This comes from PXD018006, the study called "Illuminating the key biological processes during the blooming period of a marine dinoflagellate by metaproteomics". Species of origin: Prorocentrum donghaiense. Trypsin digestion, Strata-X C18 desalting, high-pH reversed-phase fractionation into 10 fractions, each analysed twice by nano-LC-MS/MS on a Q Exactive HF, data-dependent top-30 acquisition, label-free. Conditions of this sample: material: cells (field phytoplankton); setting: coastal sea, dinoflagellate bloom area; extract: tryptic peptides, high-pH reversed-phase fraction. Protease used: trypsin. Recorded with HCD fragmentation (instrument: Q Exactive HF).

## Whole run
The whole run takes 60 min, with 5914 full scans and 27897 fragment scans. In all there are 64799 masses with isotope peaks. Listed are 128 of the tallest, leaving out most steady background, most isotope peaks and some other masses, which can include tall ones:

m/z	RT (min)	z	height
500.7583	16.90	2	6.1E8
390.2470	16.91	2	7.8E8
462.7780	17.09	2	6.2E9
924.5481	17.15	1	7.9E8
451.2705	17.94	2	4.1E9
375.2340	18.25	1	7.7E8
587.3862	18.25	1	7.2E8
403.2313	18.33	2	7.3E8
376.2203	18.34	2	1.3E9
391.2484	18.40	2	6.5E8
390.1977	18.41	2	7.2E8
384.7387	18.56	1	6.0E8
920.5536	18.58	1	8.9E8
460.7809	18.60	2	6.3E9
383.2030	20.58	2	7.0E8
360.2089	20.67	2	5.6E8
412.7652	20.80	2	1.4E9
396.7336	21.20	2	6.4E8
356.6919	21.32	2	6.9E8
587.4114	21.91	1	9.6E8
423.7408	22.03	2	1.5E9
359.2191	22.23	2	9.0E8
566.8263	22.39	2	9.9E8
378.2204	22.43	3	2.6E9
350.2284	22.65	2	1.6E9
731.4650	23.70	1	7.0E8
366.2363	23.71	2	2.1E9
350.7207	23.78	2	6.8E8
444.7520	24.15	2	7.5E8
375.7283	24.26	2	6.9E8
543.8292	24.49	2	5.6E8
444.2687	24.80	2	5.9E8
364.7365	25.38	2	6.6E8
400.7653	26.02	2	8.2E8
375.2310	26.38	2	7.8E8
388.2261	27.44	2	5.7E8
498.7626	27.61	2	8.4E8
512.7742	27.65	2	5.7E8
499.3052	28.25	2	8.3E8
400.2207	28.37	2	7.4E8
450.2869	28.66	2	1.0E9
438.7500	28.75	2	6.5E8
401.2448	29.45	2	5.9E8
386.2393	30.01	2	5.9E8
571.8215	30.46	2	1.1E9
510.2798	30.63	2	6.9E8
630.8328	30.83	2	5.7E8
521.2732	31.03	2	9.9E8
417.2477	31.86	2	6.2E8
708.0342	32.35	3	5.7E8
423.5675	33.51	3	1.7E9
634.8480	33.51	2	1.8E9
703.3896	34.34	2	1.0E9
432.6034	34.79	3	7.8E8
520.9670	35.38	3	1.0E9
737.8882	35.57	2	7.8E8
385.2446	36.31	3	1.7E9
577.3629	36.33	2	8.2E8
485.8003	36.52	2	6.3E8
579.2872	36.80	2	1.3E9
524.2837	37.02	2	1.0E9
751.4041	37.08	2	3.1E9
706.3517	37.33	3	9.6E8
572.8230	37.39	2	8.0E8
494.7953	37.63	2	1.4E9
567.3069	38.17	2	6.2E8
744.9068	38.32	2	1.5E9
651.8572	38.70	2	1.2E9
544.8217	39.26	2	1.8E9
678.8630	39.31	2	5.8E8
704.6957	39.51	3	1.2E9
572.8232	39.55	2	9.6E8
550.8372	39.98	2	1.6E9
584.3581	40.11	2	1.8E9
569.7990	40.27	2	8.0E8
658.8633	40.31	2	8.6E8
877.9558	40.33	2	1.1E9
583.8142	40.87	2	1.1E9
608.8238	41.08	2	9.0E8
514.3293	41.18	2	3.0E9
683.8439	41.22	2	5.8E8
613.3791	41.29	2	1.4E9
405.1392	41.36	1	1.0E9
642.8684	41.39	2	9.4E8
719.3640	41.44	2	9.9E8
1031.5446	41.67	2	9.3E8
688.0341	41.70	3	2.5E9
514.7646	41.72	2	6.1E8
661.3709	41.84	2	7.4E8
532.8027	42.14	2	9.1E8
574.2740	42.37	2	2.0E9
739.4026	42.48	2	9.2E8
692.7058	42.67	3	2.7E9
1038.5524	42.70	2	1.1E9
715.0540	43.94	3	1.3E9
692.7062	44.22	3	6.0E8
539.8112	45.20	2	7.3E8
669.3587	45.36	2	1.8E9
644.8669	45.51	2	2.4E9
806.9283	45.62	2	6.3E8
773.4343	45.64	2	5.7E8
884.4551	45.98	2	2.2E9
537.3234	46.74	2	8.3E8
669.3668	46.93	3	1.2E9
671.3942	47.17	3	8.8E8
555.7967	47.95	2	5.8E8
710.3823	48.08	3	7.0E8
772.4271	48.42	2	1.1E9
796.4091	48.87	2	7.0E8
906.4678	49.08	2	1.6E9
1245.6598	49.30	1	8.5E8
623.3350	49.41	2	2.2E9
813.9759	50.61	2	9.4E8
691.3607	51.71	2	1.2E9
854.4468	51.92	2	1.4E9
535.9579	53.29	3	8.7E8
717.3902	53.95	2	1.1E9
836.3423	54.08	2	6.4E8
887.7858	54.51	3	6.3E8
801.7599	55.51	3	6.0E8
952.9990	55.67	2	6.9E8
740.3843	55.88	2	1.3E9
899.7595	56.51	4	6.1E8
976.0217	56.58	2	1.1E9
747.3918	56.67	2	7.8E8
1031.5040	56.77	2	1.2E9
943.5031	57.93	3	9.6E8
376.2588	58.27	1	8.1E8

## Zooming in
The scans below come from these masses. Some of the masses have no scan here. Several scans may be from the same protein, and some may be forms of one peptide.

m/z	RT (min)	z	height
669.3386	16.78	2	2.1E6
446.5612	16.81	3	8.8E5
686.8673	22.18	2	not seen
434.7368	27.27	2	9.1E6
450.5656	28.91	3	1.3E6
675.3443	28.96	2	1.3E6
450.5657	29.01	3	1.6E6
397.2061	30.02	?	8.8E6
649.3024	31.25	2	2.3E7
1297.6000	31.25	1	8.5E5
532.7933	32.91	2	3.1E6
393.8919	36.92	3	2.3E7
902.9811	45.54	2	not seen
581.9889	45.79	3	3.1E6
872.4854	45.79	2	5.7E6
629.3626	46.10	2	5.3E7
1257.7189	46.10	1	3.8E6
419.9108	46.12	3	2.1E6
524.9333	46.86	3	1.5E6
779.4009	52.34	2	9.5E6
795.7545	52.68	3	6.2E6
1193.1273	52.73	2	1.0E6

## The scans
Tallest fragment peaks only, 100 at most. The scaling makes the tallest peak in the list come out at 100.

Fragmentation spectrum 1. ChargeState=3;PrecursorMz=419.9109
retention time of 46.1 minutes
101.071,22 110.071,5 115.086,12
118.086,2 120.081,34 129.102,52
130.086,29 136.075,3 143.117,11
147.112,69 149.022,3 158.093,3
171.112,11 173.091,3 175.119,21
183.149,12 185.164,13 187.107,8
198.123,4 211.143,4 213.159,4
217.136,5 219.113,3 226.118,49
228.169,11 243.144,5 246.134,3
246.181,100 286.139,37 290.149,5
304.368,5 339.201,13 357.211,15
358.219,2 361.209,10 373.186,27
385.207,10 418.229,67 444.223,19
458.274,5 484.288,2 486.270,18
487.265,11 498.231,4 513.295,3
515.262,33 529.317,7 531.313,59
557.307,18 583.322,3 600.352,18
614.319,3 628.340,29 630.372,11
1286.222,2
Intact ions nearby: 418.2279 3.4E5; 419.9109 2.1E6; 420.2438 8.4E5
Interpretation: LPQFAAVLGDVK
Estimated probability: 0.99
Fragment matches:
147.112: y1
246.181: y2
361.209: y3
418.229: y4
531.313: y5
211.143: b2
339.201: b3
486.270: b4
557.307: b5
628.340: b6
129.102: y1-H2O
130.086: y1-NH3
228.169: y2-H2O
183.149: a2
458.274: a4
600.352: a6
143.117: int. AV-CO
171.112: int. AV
185.164: int. VL-CO
198.123: int. PQ-CO
213.159: int. VL
219.113: int. FA
226.118: int. PQ
286.139: int. LGD
290.149: int. FAA
373.186: int. PQF
385.207: int. VLGD
444.223: int. PQFA
515.262: int. PQFAA
101.071: imm(Q)
120.081: imm(F)

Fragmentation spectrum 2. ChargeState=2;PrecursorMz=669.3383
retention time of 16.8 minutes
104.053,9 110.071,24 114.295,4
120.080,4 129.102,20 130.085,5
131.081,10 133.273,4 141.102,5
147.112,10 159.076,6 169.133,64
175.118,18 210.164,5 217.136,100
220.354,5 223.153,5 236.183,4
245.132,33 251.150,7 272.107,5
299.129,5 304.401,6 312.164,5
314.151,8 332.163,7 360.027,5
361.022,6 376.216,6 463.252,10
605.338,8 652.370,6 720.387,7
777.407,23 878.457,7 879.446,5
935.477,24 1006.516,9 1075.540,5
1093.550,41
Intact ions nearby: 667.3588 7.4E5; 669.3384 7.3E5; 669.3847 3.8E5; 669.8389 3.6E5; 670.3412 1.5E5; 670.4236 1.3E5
Interpretation: IMSAGTGGTVSGTAK
Estimated probability: 0.99
Fragment matches:
147.112: y1
376.216: y4
463.252: y5
720.387: y8
777.407: y9
878.457: y10
935.477: y11
1006.516: y12
1093.550: y13
245.132: b2
332.163: b3
129.102: y1-H2O
130.085: y1-NH3
1075.540: y13-H2O
314.151: b3-H2O
217.136: a2
131.081: int. SA-CO
159.076: int. SA
104.053: imm(M)

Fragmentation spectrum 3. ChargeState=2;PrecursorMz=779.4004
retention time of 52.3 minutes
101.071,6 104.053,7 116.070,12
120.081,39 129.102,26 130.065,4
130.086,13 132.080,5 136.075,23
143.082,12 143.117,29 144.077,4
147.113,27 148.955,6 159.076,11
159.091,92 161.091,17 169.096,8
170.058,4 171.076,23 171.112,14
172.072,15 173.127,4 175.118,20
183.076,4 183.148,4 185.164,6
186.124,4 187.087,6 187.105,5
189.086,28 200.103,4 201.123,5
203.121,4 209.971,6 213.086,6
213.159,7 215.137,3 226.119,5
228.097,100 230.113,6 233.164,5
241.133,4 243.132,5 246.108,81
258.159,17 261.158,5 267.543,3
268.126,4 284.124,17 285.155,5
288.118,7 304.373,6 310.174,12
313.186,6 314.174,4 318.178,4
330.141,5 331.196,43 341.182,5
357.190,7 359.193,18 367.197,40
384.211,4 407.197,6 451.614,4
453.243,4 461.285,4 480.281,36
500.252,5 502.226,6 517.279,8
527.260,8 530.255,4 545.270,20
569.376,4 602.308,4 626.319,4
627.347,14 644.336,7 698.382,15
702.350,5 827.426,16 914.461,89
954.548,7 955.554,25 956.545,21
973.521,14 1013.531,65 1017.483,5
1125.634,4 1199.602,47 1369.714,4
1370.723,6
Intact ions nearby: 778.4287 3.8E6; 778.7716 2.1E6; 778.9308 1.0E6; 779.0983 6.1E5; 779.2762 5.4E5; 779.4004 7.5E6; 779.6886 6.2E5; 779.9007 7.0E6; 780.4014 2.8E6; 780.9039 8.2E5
Interpretation: STGLWVSEAFLGYK
Estimated probability: 0.99
Fragment matches:
147.113: y1
310.174: y2
367.197: y3
480.281: y4
627.347: y5
698.382: y6
827.426: y7
914.461: y8
1013.531: y9
1199.602: y10
1369.714: y12
189.086: b2
246.108: b3
359.193: b4
545.270: b5
644.336: b6
129.102: y1-H2O
130.086: y1-NH3
171.076: b2-H2O
228.097: b3-H2O
341.182: b4-H2O
527.260: b5-H2O
161.091: a2
331.196: a4
517.279: a5
143.117: int. GL-CO
159.076: int. TG
169.096: int. VS-H2O
171.112: int. GL
187.105: int. VS
233.164: int. FL-CO
261.158: int. FL
288.118: int. SEA
318.178: int. FLG
357.190: int. GLW
502.226: int. WVSE
120.081: imm(F)
136.075: imm(Y)
159.091: imm(W)
1370.723: y12+i

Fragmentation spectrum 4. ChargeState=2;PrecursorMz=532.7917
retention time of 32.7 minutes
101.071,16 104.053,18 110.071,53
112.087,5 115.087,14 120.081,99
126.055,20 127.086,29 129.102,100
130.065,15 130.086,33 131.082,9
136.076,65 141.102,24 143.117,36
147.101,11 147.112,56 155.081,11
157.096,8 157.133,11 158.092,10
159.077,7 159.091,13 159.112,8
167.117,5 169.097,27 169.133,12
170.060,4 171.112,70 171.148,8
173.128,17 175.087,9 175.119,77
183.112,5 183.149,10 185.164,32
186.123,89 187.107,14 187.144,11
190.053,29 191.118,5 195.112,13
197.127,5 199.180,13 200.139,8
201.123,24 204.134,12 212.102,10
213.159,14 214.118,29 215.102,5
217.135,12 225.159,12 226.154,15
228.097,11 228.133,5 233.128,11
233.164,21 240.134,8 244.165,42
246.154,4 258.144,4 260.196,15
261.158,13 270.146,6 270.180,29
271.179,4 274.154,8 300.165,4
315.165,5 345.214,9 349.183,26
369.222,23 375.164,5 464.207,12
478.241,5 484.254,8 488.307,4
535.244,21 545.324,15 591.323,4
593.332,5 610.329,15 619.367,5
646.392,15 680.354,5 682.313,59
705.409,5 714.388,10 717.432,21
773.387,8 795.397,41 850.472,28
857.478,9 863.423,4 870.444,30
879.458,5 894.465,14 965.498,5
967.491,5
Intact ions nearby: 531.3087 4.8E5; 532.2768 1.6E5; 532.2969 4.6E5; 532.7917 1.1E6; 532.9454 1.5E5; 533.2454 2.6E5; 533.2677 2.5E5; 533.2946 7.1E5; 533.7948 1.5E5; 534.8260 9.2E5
Interpretation: VAVLFADSSR
Estimated probability: 0.99
Fragment matches:
175.119: y1
349.183: y3
464.207: y4
535.244: y5
682.313: y6
795.397: y7
894.465: y8
965.498: y9
171.112: b2
270.180: b3
158.092: y1-NH3
143.117: a2
112.087: imm(R-NH3)
120.081: imm(F)

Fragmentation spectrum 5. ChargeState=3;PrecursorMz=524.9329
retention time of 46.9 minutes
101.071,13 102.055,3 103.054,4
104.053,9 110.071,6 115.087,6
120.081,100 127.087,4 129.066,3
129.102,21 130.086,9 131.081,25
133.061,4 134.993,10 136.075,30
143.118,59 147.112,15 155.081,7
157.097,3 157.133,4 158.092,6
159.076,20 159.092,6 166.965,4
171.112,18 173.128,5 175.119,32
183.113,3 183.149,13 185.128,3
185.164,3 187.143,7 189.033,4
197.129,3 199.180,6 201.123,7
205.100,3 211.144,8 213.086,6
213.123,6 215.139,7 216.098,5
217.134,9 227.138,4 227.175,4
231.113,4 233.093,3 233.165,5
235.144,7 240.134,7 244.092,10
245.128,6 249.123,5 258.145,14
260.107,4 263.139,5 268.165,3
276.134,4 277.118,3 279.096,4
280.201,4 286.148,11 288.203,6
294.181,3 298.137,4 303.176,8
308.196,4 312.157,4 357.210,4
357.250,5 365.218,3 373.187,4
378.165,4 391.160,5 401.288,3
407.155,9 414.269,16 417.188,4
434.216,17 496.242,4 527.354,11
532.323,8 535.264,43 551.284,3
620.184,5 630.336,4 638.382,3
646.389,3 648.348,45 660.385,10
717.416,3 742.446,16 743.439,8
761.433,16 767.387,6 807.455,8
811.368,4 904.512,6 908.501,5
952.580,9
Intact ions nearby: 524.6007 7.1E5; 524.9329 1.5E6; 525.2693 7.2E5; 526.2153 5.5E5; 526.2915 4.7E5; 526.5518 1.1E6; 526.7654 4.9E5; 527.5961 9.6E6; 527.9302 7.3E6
Interpretation: SAVYDQFLLTMQR at M+1
Estimated probability: 0.98
Fragment matches:
175.119: y1
303.176: y2
434.216: y3
535.264: y4
648.348: y5
761.433: y6
908.501: y7
159.076: b2
258.145: b3
811.368: b7
158.092: y1-NH3
286.148: y2-NH3
417.188: y3-NH3
630.336: y5-H2O
240.134: b3-H2O
131.081: a2
143.118: int. AV-CO
171.112: int. AV
187.143: int. LT-CO
197.129: int. LT-H2O
199.180: int. LL-CO
205.100: int. TM-CO
215.139: int. LT
216.098: int. DQ-CO
227.175: int. LL
233.093: int. TM
235.144: int. VY-CO
244.092: int. DQ
260.107: int. MQ
263.139: int. VY
276.134: int. QF
279.096: int. YD
378.165: int. VYD
391.160: int. DQF
407.155: int. YDQ
101.071: imm(Q)
104.053: imm(M)
120.081: imm(F)
136.075: imm(Y)

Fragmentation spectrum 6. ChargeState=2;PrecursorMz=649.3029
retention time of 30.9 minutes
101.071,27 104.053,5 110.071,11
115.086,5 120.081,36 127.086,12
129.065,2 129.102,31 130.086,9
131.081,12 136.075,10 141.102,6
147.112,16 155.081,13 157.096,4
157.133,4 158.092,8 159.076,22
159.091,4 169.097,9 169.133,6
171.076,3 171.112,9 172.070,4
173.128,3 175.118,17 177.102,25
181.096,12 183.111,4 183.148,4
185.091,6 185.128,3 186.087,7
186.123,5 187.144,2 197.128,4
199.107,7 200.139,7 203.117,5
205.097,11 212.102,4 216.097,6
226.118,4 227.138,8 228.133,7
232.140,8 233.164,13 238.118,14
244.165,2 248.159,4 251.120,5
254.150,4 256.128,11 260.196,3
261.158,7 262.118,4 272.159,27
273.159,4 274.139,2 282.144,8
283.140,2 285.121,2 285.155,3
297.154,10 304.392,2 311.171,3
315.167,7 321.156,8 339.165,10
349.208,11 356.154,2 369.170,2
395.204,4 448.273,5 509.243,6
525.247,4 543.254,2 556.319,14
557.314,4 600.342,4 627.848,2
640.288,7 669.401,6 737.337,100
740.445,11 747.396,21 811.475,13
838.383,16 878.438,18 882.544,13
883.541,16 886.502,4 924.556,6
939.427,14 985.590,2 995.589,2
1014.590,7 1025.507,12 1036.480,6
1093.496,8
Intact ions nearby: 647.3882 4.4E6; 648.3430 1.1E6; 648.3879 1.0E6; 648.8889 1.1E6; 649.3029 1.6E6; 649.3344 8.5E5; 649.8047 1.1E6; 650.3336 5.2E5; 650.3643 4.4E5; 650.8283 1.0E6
Interpretation: GFGPTTPMNYGR
Estimated probability: 0.99
Fragment matches:
175.118: y1
232.140: y2
395.204: y3
509.243: y4
640.288: y5
737.337: y6
369.170: y6^2
838.383: y7
939.427: y8
1036.480: y9
1093.496: y10
205.097: b2
262.118: b3
158.092: y1-NH3
543.254: b6-H2O
177.102: a2
238.118: int. GPT-H2O
256.128: int. GPT
104.053: imm(M)
120.081: imm(F)
136.075: imm(Y)

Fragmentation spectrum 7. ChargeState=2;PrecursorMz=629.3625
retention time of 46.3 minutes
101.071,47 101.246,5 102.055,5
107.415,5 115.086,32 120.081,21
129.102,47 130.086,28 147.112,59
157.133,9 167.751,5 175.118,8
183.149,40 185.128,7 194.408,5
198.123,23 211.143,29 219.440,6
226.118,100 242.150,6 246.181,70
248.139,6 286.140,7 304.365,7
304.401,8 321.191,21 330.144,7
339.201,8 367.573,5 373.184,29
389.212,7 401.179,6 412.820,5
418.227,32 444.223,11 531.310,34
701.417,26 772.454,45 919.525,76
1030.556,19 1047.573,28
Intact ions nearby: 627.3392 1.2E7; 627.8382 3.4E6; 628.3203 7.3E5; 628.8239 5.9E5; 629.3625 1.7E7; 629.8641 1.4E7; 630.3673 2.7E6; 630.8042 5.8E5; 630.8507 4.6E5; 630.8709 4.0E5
Same neutral mass as scan 1, at another charge and at about the same time. The peaks in common include that scan's b2, b3, y1, y2, y4 and y5.
Interpretation: LPQFAAVLGDVK
Estimated probability: 0.99
Fragment matches:
147.112: y1
246.181: y2
418.227: y4
531.310: y5
701.417: y7
772.454: y8
919.525: y9
1047.573: y10
211.143: b2
339.201: b3
129.102: y1-H2O
130.086: y1-NH3
1030.556: y10-NH3
321.191: b3-H2O
183.149: a2
198.123: int. PQ-CO
226.118: int. PQ
242.150: int. AAV
286.140: int. LGD
373.184: int. PQF
444.223: int. PQFA
101.071: imm(Q)
120.081: imm(F)

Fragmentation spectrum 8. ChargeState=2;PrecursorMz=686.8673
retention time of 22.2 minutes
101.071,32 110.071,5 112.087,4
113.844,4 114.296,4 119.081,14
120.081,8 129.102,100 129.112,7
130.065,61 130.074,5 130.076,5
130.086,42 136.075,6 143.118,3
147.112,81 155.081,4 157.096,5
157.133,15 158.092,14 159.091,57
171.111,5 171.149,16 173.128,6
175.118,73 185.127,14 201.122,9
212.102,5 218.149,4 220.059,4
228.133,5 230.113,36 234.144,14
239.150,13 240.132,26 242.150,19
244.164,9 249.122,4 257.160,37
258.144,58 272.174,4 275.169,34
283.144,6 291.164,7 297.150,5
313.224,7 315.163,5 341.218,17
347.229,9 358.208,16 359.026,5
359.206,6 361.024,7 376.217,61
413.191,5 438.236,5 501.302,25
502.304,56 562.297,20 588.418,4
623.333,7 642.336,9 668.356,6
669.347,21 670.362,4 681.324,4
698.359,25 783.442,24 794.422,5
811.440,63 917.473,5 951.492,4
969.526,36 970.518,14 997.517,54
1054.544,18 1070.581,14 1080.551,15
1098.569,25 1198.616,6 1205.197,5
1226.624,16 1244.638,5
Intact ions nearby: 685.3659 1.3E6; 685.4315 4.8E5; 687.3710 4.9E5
Interpretation: IADRNQLWTQK
Estimated probability: 0.99
Fragment matches:
147.112: y1
275.169: y2
376.217: y3
562.297: y4
917.473: y7
185.127: b2
698.359: b6
811.440: b7
997.517: b8
1098.569: b9
1226.624: b10
129.102: y1-H2O
130.086: y1-NH3
257.160: y2-H2O
258.144: y2-NH3
358.208: y3-H2O
681.324: b6-NH3
794.422: b7-NH3
1080.551: b9-H2O
157.133: a2
670.362: a6
783.442: a7
969.526: a8
212.102: int. TQ-H2O
230.113: int. TQ
242.150: int. QL
101.071: imm(Q)
112.087: imm(R-NH3)
129.112: imm(R)
159.091: imm(W)

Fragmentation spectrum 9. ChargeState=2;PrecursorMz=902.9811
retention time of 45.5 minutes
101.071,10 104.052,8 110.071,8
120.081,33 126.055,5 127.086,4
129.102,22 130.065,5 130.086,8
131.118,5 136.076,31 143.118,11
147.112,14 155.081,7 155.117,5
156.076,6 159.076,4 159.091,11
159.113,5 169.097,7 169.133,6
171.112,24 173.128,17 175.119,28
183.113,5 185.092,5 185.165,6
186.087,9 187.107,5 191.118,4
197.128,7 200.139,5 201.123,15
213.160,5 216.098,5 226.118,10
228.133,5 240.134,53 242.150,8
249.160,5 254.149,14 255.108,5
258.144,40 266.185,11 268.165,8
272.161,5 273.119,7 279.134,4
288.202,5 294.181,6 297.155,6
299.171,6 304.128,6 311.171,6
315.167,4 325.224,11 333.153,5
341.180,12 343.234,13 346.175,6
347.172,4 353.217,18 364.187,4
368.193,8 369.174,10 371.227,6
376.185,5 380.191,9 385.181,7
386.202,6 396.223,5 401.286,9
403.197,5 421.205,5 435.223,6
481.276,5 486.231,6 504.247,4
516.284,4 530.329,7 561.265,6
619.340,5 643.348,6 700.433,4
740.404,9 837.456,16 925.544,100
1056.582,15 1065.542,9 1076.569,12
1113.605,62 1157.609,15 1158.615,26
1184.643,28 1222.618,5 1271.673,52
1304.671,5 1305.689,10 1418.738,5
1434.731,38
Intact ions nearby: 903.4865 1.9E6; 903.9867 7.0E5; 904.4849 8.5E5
Interpretation: VASIYSAGMPQAVELIR
Estimated probability: 0.99
Fragment matches:
175.119: y1
288.202: y2
401.286: y3
530.329: y4
700.433: y6
925.544: y8
1056.582: y9
1113.605: y10
1184.643: y11
1271.673: y12
1434.731: y13
171.112: b2
258.144: b3
371.227: b4
240.134: b3-H2O
353.217: b4-H2O
516.284: b5-H2O
143.118: a2
343.234: a4
159.076: int. AS
173.128: int. SI-CO
183.113: int. SI-H2O
201.123: int. SI
216.098: int. SAG
226.118: int. PQ
254.149: int. ASI-H2O
272.161: int. ASI
297.155: int. PQA
299.171: int. QAV
346.175: int. SIY-H2O
364.187: int. SIY
396.223: int. PQAV
435.223: int. ASIY
101.071: imm(Q)
104.052: imm(M)
136.076: imm(Y)

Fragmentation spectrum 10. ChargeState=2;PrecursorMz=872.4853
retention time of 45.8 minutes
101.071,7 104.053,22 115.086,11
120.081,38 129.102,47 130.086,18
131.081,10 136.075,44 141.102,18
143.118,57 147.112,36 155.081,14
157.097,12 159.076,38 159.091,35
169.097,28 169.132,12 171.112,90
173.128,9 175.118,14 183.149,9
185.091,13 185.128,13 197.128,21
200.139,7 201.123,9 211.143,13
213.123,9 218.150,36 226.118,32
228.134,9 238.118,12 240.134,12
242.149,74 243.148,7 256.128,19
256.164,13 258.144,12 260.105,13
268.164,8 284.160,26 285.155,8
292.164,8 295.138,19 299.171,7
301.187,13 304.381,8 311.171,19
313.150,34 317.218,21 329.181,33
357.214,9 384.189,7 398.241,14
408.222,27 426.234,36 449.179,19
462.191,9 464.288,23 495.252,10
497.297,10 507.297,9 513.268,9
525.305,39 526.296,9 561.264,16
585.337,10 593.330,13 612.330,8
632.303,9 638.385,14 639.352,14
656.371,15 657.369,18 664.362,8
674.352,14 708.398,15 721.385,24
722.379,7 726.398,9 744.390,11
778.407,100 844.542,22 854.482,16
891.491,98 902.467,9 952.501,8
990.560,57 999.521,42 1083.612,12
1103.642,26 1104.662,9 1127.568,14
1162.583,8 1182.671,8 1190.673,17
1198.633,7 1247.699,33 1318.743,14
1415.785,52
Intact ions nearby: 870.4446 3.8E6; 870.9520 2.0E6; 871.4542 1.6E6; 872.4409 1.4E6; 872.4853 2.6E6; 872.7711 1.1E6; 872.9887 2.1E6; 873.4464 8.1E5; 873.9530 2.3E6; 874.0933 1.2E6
Interpretation: GLASPAGSLVIGGAEFVAK
Estimated probability: 0.99
Fragment matches:
147.112: y1
218.150: y2
317.218: y3
464.288: y4
593.330: y5
664.362: y6
721.385: y7
778.407: y8
891.491: y9
990.560: y10
1103.642: y11
1190.673: y12
1247.699: y13
1318.743: y14
1415.785: y15
708.398: y15^2
171.112: b2
242.149: b3
329.181: b4
426.234: b5
129.102: y1-H2O
130.086: y1-NH3
200.139: y2-H2O
201.123: y2-NH3
311.171: b4-H2O
408.222: b5-H2O
143.118: a2
301.187: a4
398.241: a5
131.081: int. AS-CO
141.102: int. PA-CO
157.097: int. SP-CO
159.076: int. AS
169.097: int. PA
185.091: int. SP
185.128: int. LA
226.118: int. PAG
228.134: int. IGG
238.118: int. ASP-H2O
240.134: int. GSL-H2O
256.128: int. ASP
258.144: int. GSL
299.171: int. IGGA
313.150: int. SPAG
357.214: int. GSLV
525.305: int. PAGSLV
120.081: imm(F)

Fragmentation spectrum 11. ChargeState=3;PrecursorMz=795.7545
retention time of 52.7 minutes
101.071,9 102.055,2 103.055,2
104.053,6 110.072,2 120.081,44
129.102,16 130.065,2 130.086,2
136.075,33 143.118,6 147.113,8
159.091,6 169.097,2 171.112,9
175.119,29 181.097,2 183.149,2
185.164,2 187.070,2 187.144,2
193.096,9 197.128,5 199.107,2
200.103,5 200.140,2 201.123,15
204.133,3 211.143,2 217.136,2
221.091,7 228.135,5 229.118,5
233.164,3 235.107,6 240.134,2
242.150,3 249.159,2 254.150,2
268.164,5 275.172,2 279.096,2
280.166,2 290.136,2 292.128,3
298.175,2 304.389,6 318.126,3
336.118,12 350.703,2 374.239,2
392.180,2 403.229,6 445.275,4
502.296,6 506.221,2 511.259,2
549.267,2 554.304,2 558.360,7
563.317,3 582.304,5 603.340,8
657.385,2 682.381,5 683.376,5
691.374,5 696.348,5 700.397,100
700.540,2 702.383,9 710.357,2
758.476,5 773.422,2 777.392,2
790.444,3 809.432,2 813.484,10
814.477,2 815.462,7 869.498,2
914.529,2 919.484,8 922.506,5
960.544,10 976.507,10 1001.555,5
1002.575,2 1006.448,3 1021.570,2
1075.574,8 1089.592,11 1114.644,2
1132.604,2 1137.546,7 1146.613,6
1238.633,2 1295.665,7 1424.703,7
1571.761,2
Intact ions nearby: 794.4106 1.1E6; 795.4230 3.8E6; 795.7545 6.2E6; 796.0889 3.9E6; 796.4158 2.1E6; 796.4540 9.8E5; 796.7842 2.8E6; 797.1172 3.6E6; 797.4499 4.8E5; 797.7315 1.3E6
Interpretation: KLSAYQVEGIGYDFIPTVLDR at M+1
Estimated probability: 0.99
Fragment matches:
175.119: y1
403.229: y3
502.296: y4
603.340: y5
700.397: y6
350.703: y6^2
813.484: y7
960.544: y8
1075.574: y9
1238.633: y10
1295.665: y11
563.317: b5
691.374: b6
790.444: b7
919.484: b8
976.507: b9
1089.592: b10
1146.613: b11
1424.703: b13
1571.761: b14
682.381: y6-H2O
683.376: y6-NH3
773.422: b7-NH3
143.118: int. GI-CO
171.112: int. GI
181.097: int. PT-H2O
183.149: int. IP-CO
187.070: int. EG
193.096: int. GY-CO
199.107: int. PT
200.140: int. QV-CO
201.123: int. LS
211.143: int. IP
221.091: int. GY
228.135: int. QV
229.118: int. VE
235.107: int. AY
279.096: int. YD
280.166: int. PTV-H2O
292.128: int. YQ
298.175: int. PTV
336.118: int. GYD
101.071: imm(Q)
102.055: imm(E)
120.081: imm(F)
136.075: imm(Y)

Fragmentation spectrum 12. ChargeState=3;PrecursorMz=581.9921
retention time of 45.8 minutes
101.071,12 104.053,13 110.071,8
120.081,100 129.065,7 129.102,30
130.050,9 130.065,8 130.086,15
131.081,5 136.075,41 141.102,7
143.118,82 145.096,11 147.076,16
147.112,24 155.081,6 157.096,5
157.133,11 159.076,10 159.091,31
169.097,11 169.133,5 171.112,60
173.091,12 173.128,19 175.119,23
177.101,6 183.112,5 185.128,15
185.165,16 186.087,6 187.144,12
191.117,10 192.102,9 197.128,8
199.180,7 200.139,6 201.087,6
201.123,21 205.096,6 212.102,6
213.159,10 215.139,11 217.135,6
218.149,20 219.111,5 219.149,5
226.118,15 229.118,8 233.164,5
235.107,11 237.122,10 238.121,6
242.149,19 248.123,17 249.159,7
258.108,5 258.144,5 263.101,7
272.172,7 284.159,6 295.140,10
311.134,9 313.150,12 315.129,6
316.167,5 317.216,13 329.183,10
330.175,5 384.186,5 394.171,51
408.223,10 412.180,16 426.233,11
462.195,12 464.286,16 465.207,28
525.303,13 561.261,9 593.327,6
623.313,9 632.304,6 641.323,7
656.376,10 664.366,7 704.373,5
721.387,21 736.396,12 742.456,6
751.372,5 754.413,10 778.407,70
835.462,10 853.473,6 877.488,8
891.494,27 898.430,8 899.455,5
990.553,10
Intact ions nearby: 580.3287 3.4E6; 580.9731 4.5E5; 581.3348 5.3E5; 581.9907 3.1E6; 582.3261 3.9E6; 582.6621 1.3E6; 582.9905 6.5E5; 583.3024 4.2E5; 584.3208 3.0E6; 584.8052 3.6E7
The same neutral mass as scan 10, at another charge and at about the same time. Shared peaks include that scan's y3, y4, y5, y6, y7, y8, y9 and y10.
Interpretation: GLASPAGSLVIGGAEFVAK
Estimated probability: 0.99
Fragment matches:
147.112: y1
218.149: y2
317.216: y3
464.286: y4
593.327: y5
664.366: y6
721.387: y7
778.407: y8
891.494: y9
990.553: y10
171.112: b2
242.149: b3
329.183: b4
426.233: b5
641.323: b8
754.413: b9
853.473: b10
129.102: y1-H2O
130.086: y1-NH3
200.139: y2-H2O
201.123: y2-NH3
408.223: b5-H2O
623.313: b8-H2O
736.396: b9-H2O
835.462: b10-H2O
143.118: a2
101.071: int. AG-CO
129.065: int. AG
131.081: int. AS-CO
141.102: int. PA-CO
157.133: int. LA-CO
159.076: int. AS
169.097: int. PA
173.091: int. AE-CO
185.128: int. LA
185.165: int. LV-CO
186.087: int. GGA
201.087: int. AE
213.159: int. LV
226.118: int. PAG
258.108: int. GAE
258.144: int. GSL
313.150: int. SPAG
315.129: int. GGAE
525.303: int. PAGSLV
120.081: imm(F)

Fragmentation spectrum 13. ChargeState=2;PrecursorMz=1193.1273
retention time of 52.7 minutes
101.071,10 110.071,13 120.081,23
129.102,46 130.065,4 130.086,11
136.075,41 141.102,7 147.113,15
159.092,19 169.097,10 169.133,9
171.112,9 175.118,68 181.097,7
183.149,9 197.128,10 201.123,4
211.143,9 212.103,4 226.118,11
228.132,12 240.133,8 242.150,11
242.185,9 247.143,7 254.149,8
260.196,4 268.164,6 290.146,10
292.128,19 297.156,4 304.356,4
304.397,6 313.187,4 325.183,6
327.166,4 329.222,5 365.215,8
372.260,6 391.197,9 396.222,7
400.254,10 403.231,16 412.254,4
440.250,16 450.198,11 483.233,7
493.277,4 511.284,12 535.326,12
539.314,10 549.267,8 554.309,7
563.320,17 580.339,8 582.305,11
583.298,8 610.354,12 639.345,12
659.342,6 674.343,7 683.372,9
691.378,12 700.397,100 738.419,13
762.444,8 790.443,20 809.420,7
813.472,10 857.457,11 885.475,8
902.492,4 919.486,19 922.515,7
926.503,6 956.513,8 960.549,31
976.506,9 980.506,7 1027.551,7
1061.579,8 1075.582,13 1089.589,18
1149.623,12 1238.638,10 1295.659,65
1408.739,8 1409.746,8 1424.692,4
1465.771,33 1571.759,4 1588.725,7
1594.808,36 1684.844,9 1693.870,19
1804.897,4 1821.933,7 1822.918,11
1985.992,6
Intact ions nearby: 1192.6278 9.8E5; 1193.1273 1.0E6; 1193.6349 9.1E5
Interpretation: KLSAYQVEGIGYDFIPTVLDR at M+1
Estimated probability: 0.99
Fragment matches:
175.118: y1
290.146: y2
403.231: y3
700.397: y6
813.472: y7
960.549: y8
1075.582: y9
1238.638: y10
1295.659: y11
1408.739: y12
1465.771: y13
1594.808: y14
1693.870: y15
1821.933: y16
242.185: b2
329.222: b3
400.254: b4
563.320: b5
691.378: b6
790.443: b7
919.486: b8
976.506: b9
1089.589: b10
1424.692: b13
1571.759: b14
1684.844: b15
683.372: y6-NH3
1804.897: y16-NH3
674.343: b6-NH3
372.260: a4
535.326: a5
762.444: a7
171.112: int. GI
183.149: int. IP-CO
201.123: int. LS
211.143: int. IP
228.132: int. QV
292.128: int. YQ
391.197: int. YQV
450.198: int. SAYQ
101.071: imm(Q)
120.081: imm(F)
136.075: imm(Y)
1409.746: y12+i

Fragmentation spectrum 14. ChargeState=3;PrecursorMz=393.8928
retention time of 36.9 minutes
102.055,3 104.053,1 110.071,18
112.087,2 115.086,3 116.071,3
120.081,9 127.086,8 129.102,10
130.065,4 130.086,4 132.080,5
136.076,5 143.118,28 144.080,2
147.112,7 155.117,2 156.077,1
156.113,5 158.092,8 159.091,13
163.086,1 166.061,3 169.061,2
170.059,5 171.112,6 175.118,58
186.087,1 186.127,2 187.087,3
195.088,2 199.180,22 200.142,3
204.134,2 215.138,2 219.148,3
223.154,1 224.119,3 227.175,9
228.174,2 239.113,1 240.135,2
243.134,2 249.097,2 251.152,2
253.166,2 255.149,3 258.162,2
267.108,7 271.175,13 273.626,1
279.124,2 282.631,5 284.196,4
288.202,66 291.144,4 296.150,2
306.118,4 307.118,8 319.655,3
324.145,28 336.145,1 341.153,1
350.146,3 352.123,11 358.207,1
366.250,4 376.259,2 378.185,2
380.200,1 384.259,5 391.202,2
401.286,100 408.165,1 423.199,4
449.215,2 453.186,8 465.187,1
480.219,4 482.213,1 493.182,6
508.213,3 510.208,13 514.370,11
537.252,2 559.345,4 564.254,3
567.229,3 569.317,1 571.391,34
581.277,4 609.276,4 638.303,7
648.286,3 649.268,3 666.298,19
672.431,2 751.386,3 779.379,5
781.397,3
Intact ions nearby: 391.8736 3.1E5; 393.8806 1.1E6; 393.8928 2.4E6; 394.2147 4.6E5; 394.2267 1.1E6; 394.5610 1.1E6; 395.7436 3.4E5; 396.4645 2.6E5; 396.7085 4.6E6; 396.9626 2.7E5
Interpretation: WDGLHGLLLR
Estimated probability: 0.80
Alternatives: none of these (0.20)
Fragment matches:
175.118: y1
288.202: y2
401.286: y3
514.370: y4
571.391: y5
609.276: b5
666.298: b6
779.379: b7
158.092: y1-NH3
271.175: y2-NH3
384.259: y3-NH3
648.286: b6-H2O
581.277: a5
638.303: a6
751.386: a7
143.118: int. GL-CO
171.112: int. GL
195.088: int. HG
199.180: int. LL-CO
223.154: int. LH-CO
227.175: int. LL
251.152: int. LH
284.196: int. GLL
423.199: int. DGLH
110.071: imm(H)
112.087: imm(R-NH3)
159.091: imm(W)

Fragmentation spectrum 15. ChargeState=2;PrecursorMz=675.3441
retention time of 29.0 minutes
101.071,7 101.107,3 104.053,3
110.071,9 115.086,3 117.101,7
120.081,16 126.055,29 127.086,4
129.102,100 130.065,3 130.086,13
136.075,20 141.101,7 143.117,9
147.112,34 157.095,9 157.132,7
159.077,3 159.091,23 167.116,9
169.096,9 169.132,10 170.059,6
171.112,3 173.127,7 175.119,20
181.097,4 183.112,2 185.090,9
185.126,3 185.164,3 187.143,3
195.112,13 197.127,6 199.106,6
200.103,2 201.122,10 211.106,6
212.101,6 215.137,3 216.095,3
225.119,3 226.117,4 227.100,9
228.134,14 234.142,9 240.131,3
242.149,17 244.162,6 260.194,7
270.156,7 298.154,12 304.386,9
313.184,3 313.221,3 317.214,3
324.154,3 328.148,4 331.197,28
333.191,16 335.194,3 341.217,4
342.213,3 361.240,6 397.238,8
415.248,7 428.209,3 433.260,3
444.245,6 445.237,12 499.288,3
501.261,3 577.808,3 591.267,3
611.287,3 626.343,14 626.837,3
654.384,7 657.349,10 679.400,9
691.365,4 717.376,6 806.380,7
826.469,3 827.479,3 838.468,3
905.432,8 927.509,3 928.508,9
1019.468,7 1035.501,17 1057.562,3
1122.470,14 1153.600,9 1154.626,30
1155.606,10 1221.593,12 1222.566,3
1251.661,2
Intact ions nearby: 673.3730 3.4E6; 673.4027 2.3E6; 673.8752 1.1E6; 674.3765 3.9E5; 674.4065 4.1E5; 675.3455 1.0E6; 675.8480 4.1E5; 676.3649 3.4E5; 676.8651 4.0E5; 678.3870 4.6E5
Interpretation: KWGATDFVNPSK
Estimated probability: 0.99
Fragment matches:
147.112: y1
234.142: y2
331.197: y3
445.237: y4
691.365: y6
1035.501: y10
1221.593: y11
611.287: y11^2
806.380: b7
905.432: b8
1019.468: b9
129.102: y1-H2O
130.086: y1-NH3
313.184: y3-H2O
428.209: y4-NH3
298.154: b2-NH3
101.107: a1
120.081: imm(F)
159.091: imm(W)

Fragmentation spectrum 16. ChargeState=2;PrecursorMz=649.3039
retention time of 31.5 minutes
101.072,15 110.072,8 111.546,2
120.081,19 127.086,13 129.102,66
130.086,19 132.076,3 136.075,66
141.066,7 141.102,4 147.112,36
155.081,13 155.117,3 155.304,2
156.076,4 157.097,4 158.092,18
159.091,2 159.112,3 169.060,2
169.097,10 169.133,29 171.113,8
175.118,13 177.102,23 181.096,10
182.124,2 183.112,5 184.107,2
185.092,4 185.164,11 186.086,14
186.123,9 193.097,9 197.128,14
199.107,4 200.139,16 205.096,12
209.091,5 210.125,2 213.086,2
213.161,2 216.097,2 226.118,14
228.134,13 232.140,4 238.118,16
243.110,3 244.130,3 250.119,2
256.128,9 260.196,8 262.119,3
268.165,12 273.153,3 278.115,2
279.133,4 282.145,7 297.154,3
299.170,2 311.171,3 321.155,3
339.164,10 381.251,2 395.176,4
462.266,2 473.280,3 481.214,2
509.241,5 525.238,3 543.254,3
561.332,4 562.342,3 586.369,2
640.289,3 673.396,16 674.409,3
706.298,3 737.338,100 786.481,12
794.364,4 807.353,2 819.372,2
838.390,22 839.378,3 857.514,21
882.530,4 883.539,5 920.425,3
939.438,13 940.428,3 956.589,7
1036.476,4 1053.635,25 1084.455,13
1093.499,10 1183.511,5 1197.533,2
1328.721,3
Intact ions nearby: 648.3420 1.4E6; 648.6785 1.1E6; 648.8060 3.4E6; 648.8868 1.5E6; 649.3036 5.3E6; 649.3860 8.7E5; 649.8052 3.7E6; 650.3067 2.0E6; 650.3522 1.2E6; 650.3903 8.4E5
The same precursor as scan 6. Shared peaks include that scan's y2, y4, y5, y6, y7, y8, y9 and y10.
Interpretation: GFGPTTPMNYGR
Estimated probability: 0.99
Fragment matches:
175.118: y1
232.140: y2
509.241: y4
640.289: y5
737.338: y6
838.390: y7
939.438: y8
1036.476: y9
1093.499: y10
205.096: b2
262.119: b3
158.092: y1-NH3
543.254: b6-H2O
177.102: a2
238.118: int. GPT-H2O
256.128: int. GPT
120.081: imm(F)
136.075: imm(Y)

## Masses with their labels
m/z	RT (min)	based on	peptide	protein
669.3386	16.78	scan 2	IMSAGTGGTVSGTAK	Tryptophan synthase beta chain-like PALP domain-containing protein (A0ABN9SG27)
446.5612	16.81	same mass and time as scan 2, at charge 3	IMSAGTGGTVSGTAK	Tryptophan synthase beta chain-like PALP domain-containing protein (A0ABN9SG27)
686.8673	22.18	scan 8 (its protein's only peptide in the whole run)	IADRNQLWTQK	Proteasome subunit alpha type (A0ABN9Y4F4) (rests on one peptide)
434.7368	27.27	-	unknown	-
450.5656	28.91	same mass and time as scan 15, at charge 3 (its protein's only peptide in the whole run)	KWGATDFVNPSK	S-(hydroxymethyl)glutathione dehydrogenase (A0ABN9RUG4) (rests on one peptide)
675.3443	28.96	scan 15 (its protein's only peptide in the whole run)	KWGATDFVNPSK	S-(hydroxymethyl)glutathione dehydrogenase (A0ABN9RUG4) (rests on one peptide)
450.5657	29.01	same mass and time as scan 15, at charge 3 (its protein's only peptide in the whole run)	KWGATDFVNPSK	S-(hydroxymethyl)glutathione dehydrogenase (A0ABN9RUG4) (rests on one peptide)
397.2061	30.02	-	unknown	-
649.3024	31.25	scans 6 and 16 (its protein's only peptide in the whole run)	GFGPTTPMNYGR	HpcH/HpaI aldolase/citrate lyase domain-containing protein (A0ABN9QR53) (rests on one peptide)
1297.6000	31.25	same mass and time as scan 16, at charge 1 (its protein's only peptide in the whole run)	GFGPTTPMNYGR	HpcH/HpaI aldolase/citrate lyase domain-containing protein (A0ABN9QR53) (rests on one peptide)
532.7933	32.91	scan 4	VAVLFADSSR	Tryptophan synthase beta chain-like PALP domain-containing protein (A0ABN9SG27)
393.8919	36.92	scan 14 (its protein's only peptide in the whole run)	WDGLHGLLLR (uncertain)	Uncharacterized protein (A0ABN9VNP1), if the peptide is right (rests on one peptide)
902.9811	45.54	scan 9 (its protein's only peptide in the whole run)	VASIYSAGMPQAVELIR	Uncharacterized protein (A0ABN9Q6T8) (rests on one peptide)
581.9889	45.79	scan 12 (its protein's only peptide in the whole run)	GLASPAGSLVIGGAEFVAK	Aromatic amino acid beta-eliminating lyase/threonine aldolase domain-containing protein (A0ABN9QZG2) (rests on one peptide)
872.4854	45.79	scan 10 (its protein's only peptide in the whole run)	GLASPAGSLVIGGAEFVAK	Aromatic amino acid beta-eliminating lyase/threonine aldolase domain-containing protein (A0ABN9QZG2) (rests on one peptide)
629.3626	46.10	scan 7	LPQFAAVLGDVK	GST C-terminal domain-containing protein (A0ABN9USA5)
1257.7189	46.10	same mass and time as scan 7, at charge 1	LPQFAAVLGDVK	GST C-terminal domain-containing protein (A0ABN9USA5)
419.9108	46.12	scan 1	LPQFAAVLGDVK	GST C-terminal domain-containing protein (A0ABN9USA5)
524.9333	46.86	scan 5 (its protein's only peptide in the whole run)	SAVYDQFLLTMQR at M+1	3-methyl-2-oxobutanoate dehydrogenase (2-methylpropanoyl-transferring) (A0ABN9PKY0) (rests on one peptide)
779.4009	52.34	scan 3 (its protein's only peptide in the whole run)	STGLWVSEAFLGYK	HTH OST-type domain-containing protein (A0ABN9X296) (rests on one peptide)
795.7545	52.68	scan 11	KLSAYQVEGIGYDFIPTVLDR at M+1	Tryptophan synthase beta chain-like PALP domain-containing protein (A0ABN9SG27)
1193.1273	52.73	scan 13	KLSAYQVEGIGYDFIPTVLDR at M+1	Tryptophan synthase beta chain-like PALP domain-containing protein (A0ABN9SG27)

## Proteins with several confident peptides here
- Scans 2, 4, 11 and 13: 3 peptides of Tryptophan synthase beta chain-like PALP domain-containing protein (PCOR1329_LOCUS29382, A0ABN9SG27, Prorocentrum cordatum). These scans cover residues 257-271, 309-329 and 384-393 of its 433 residues.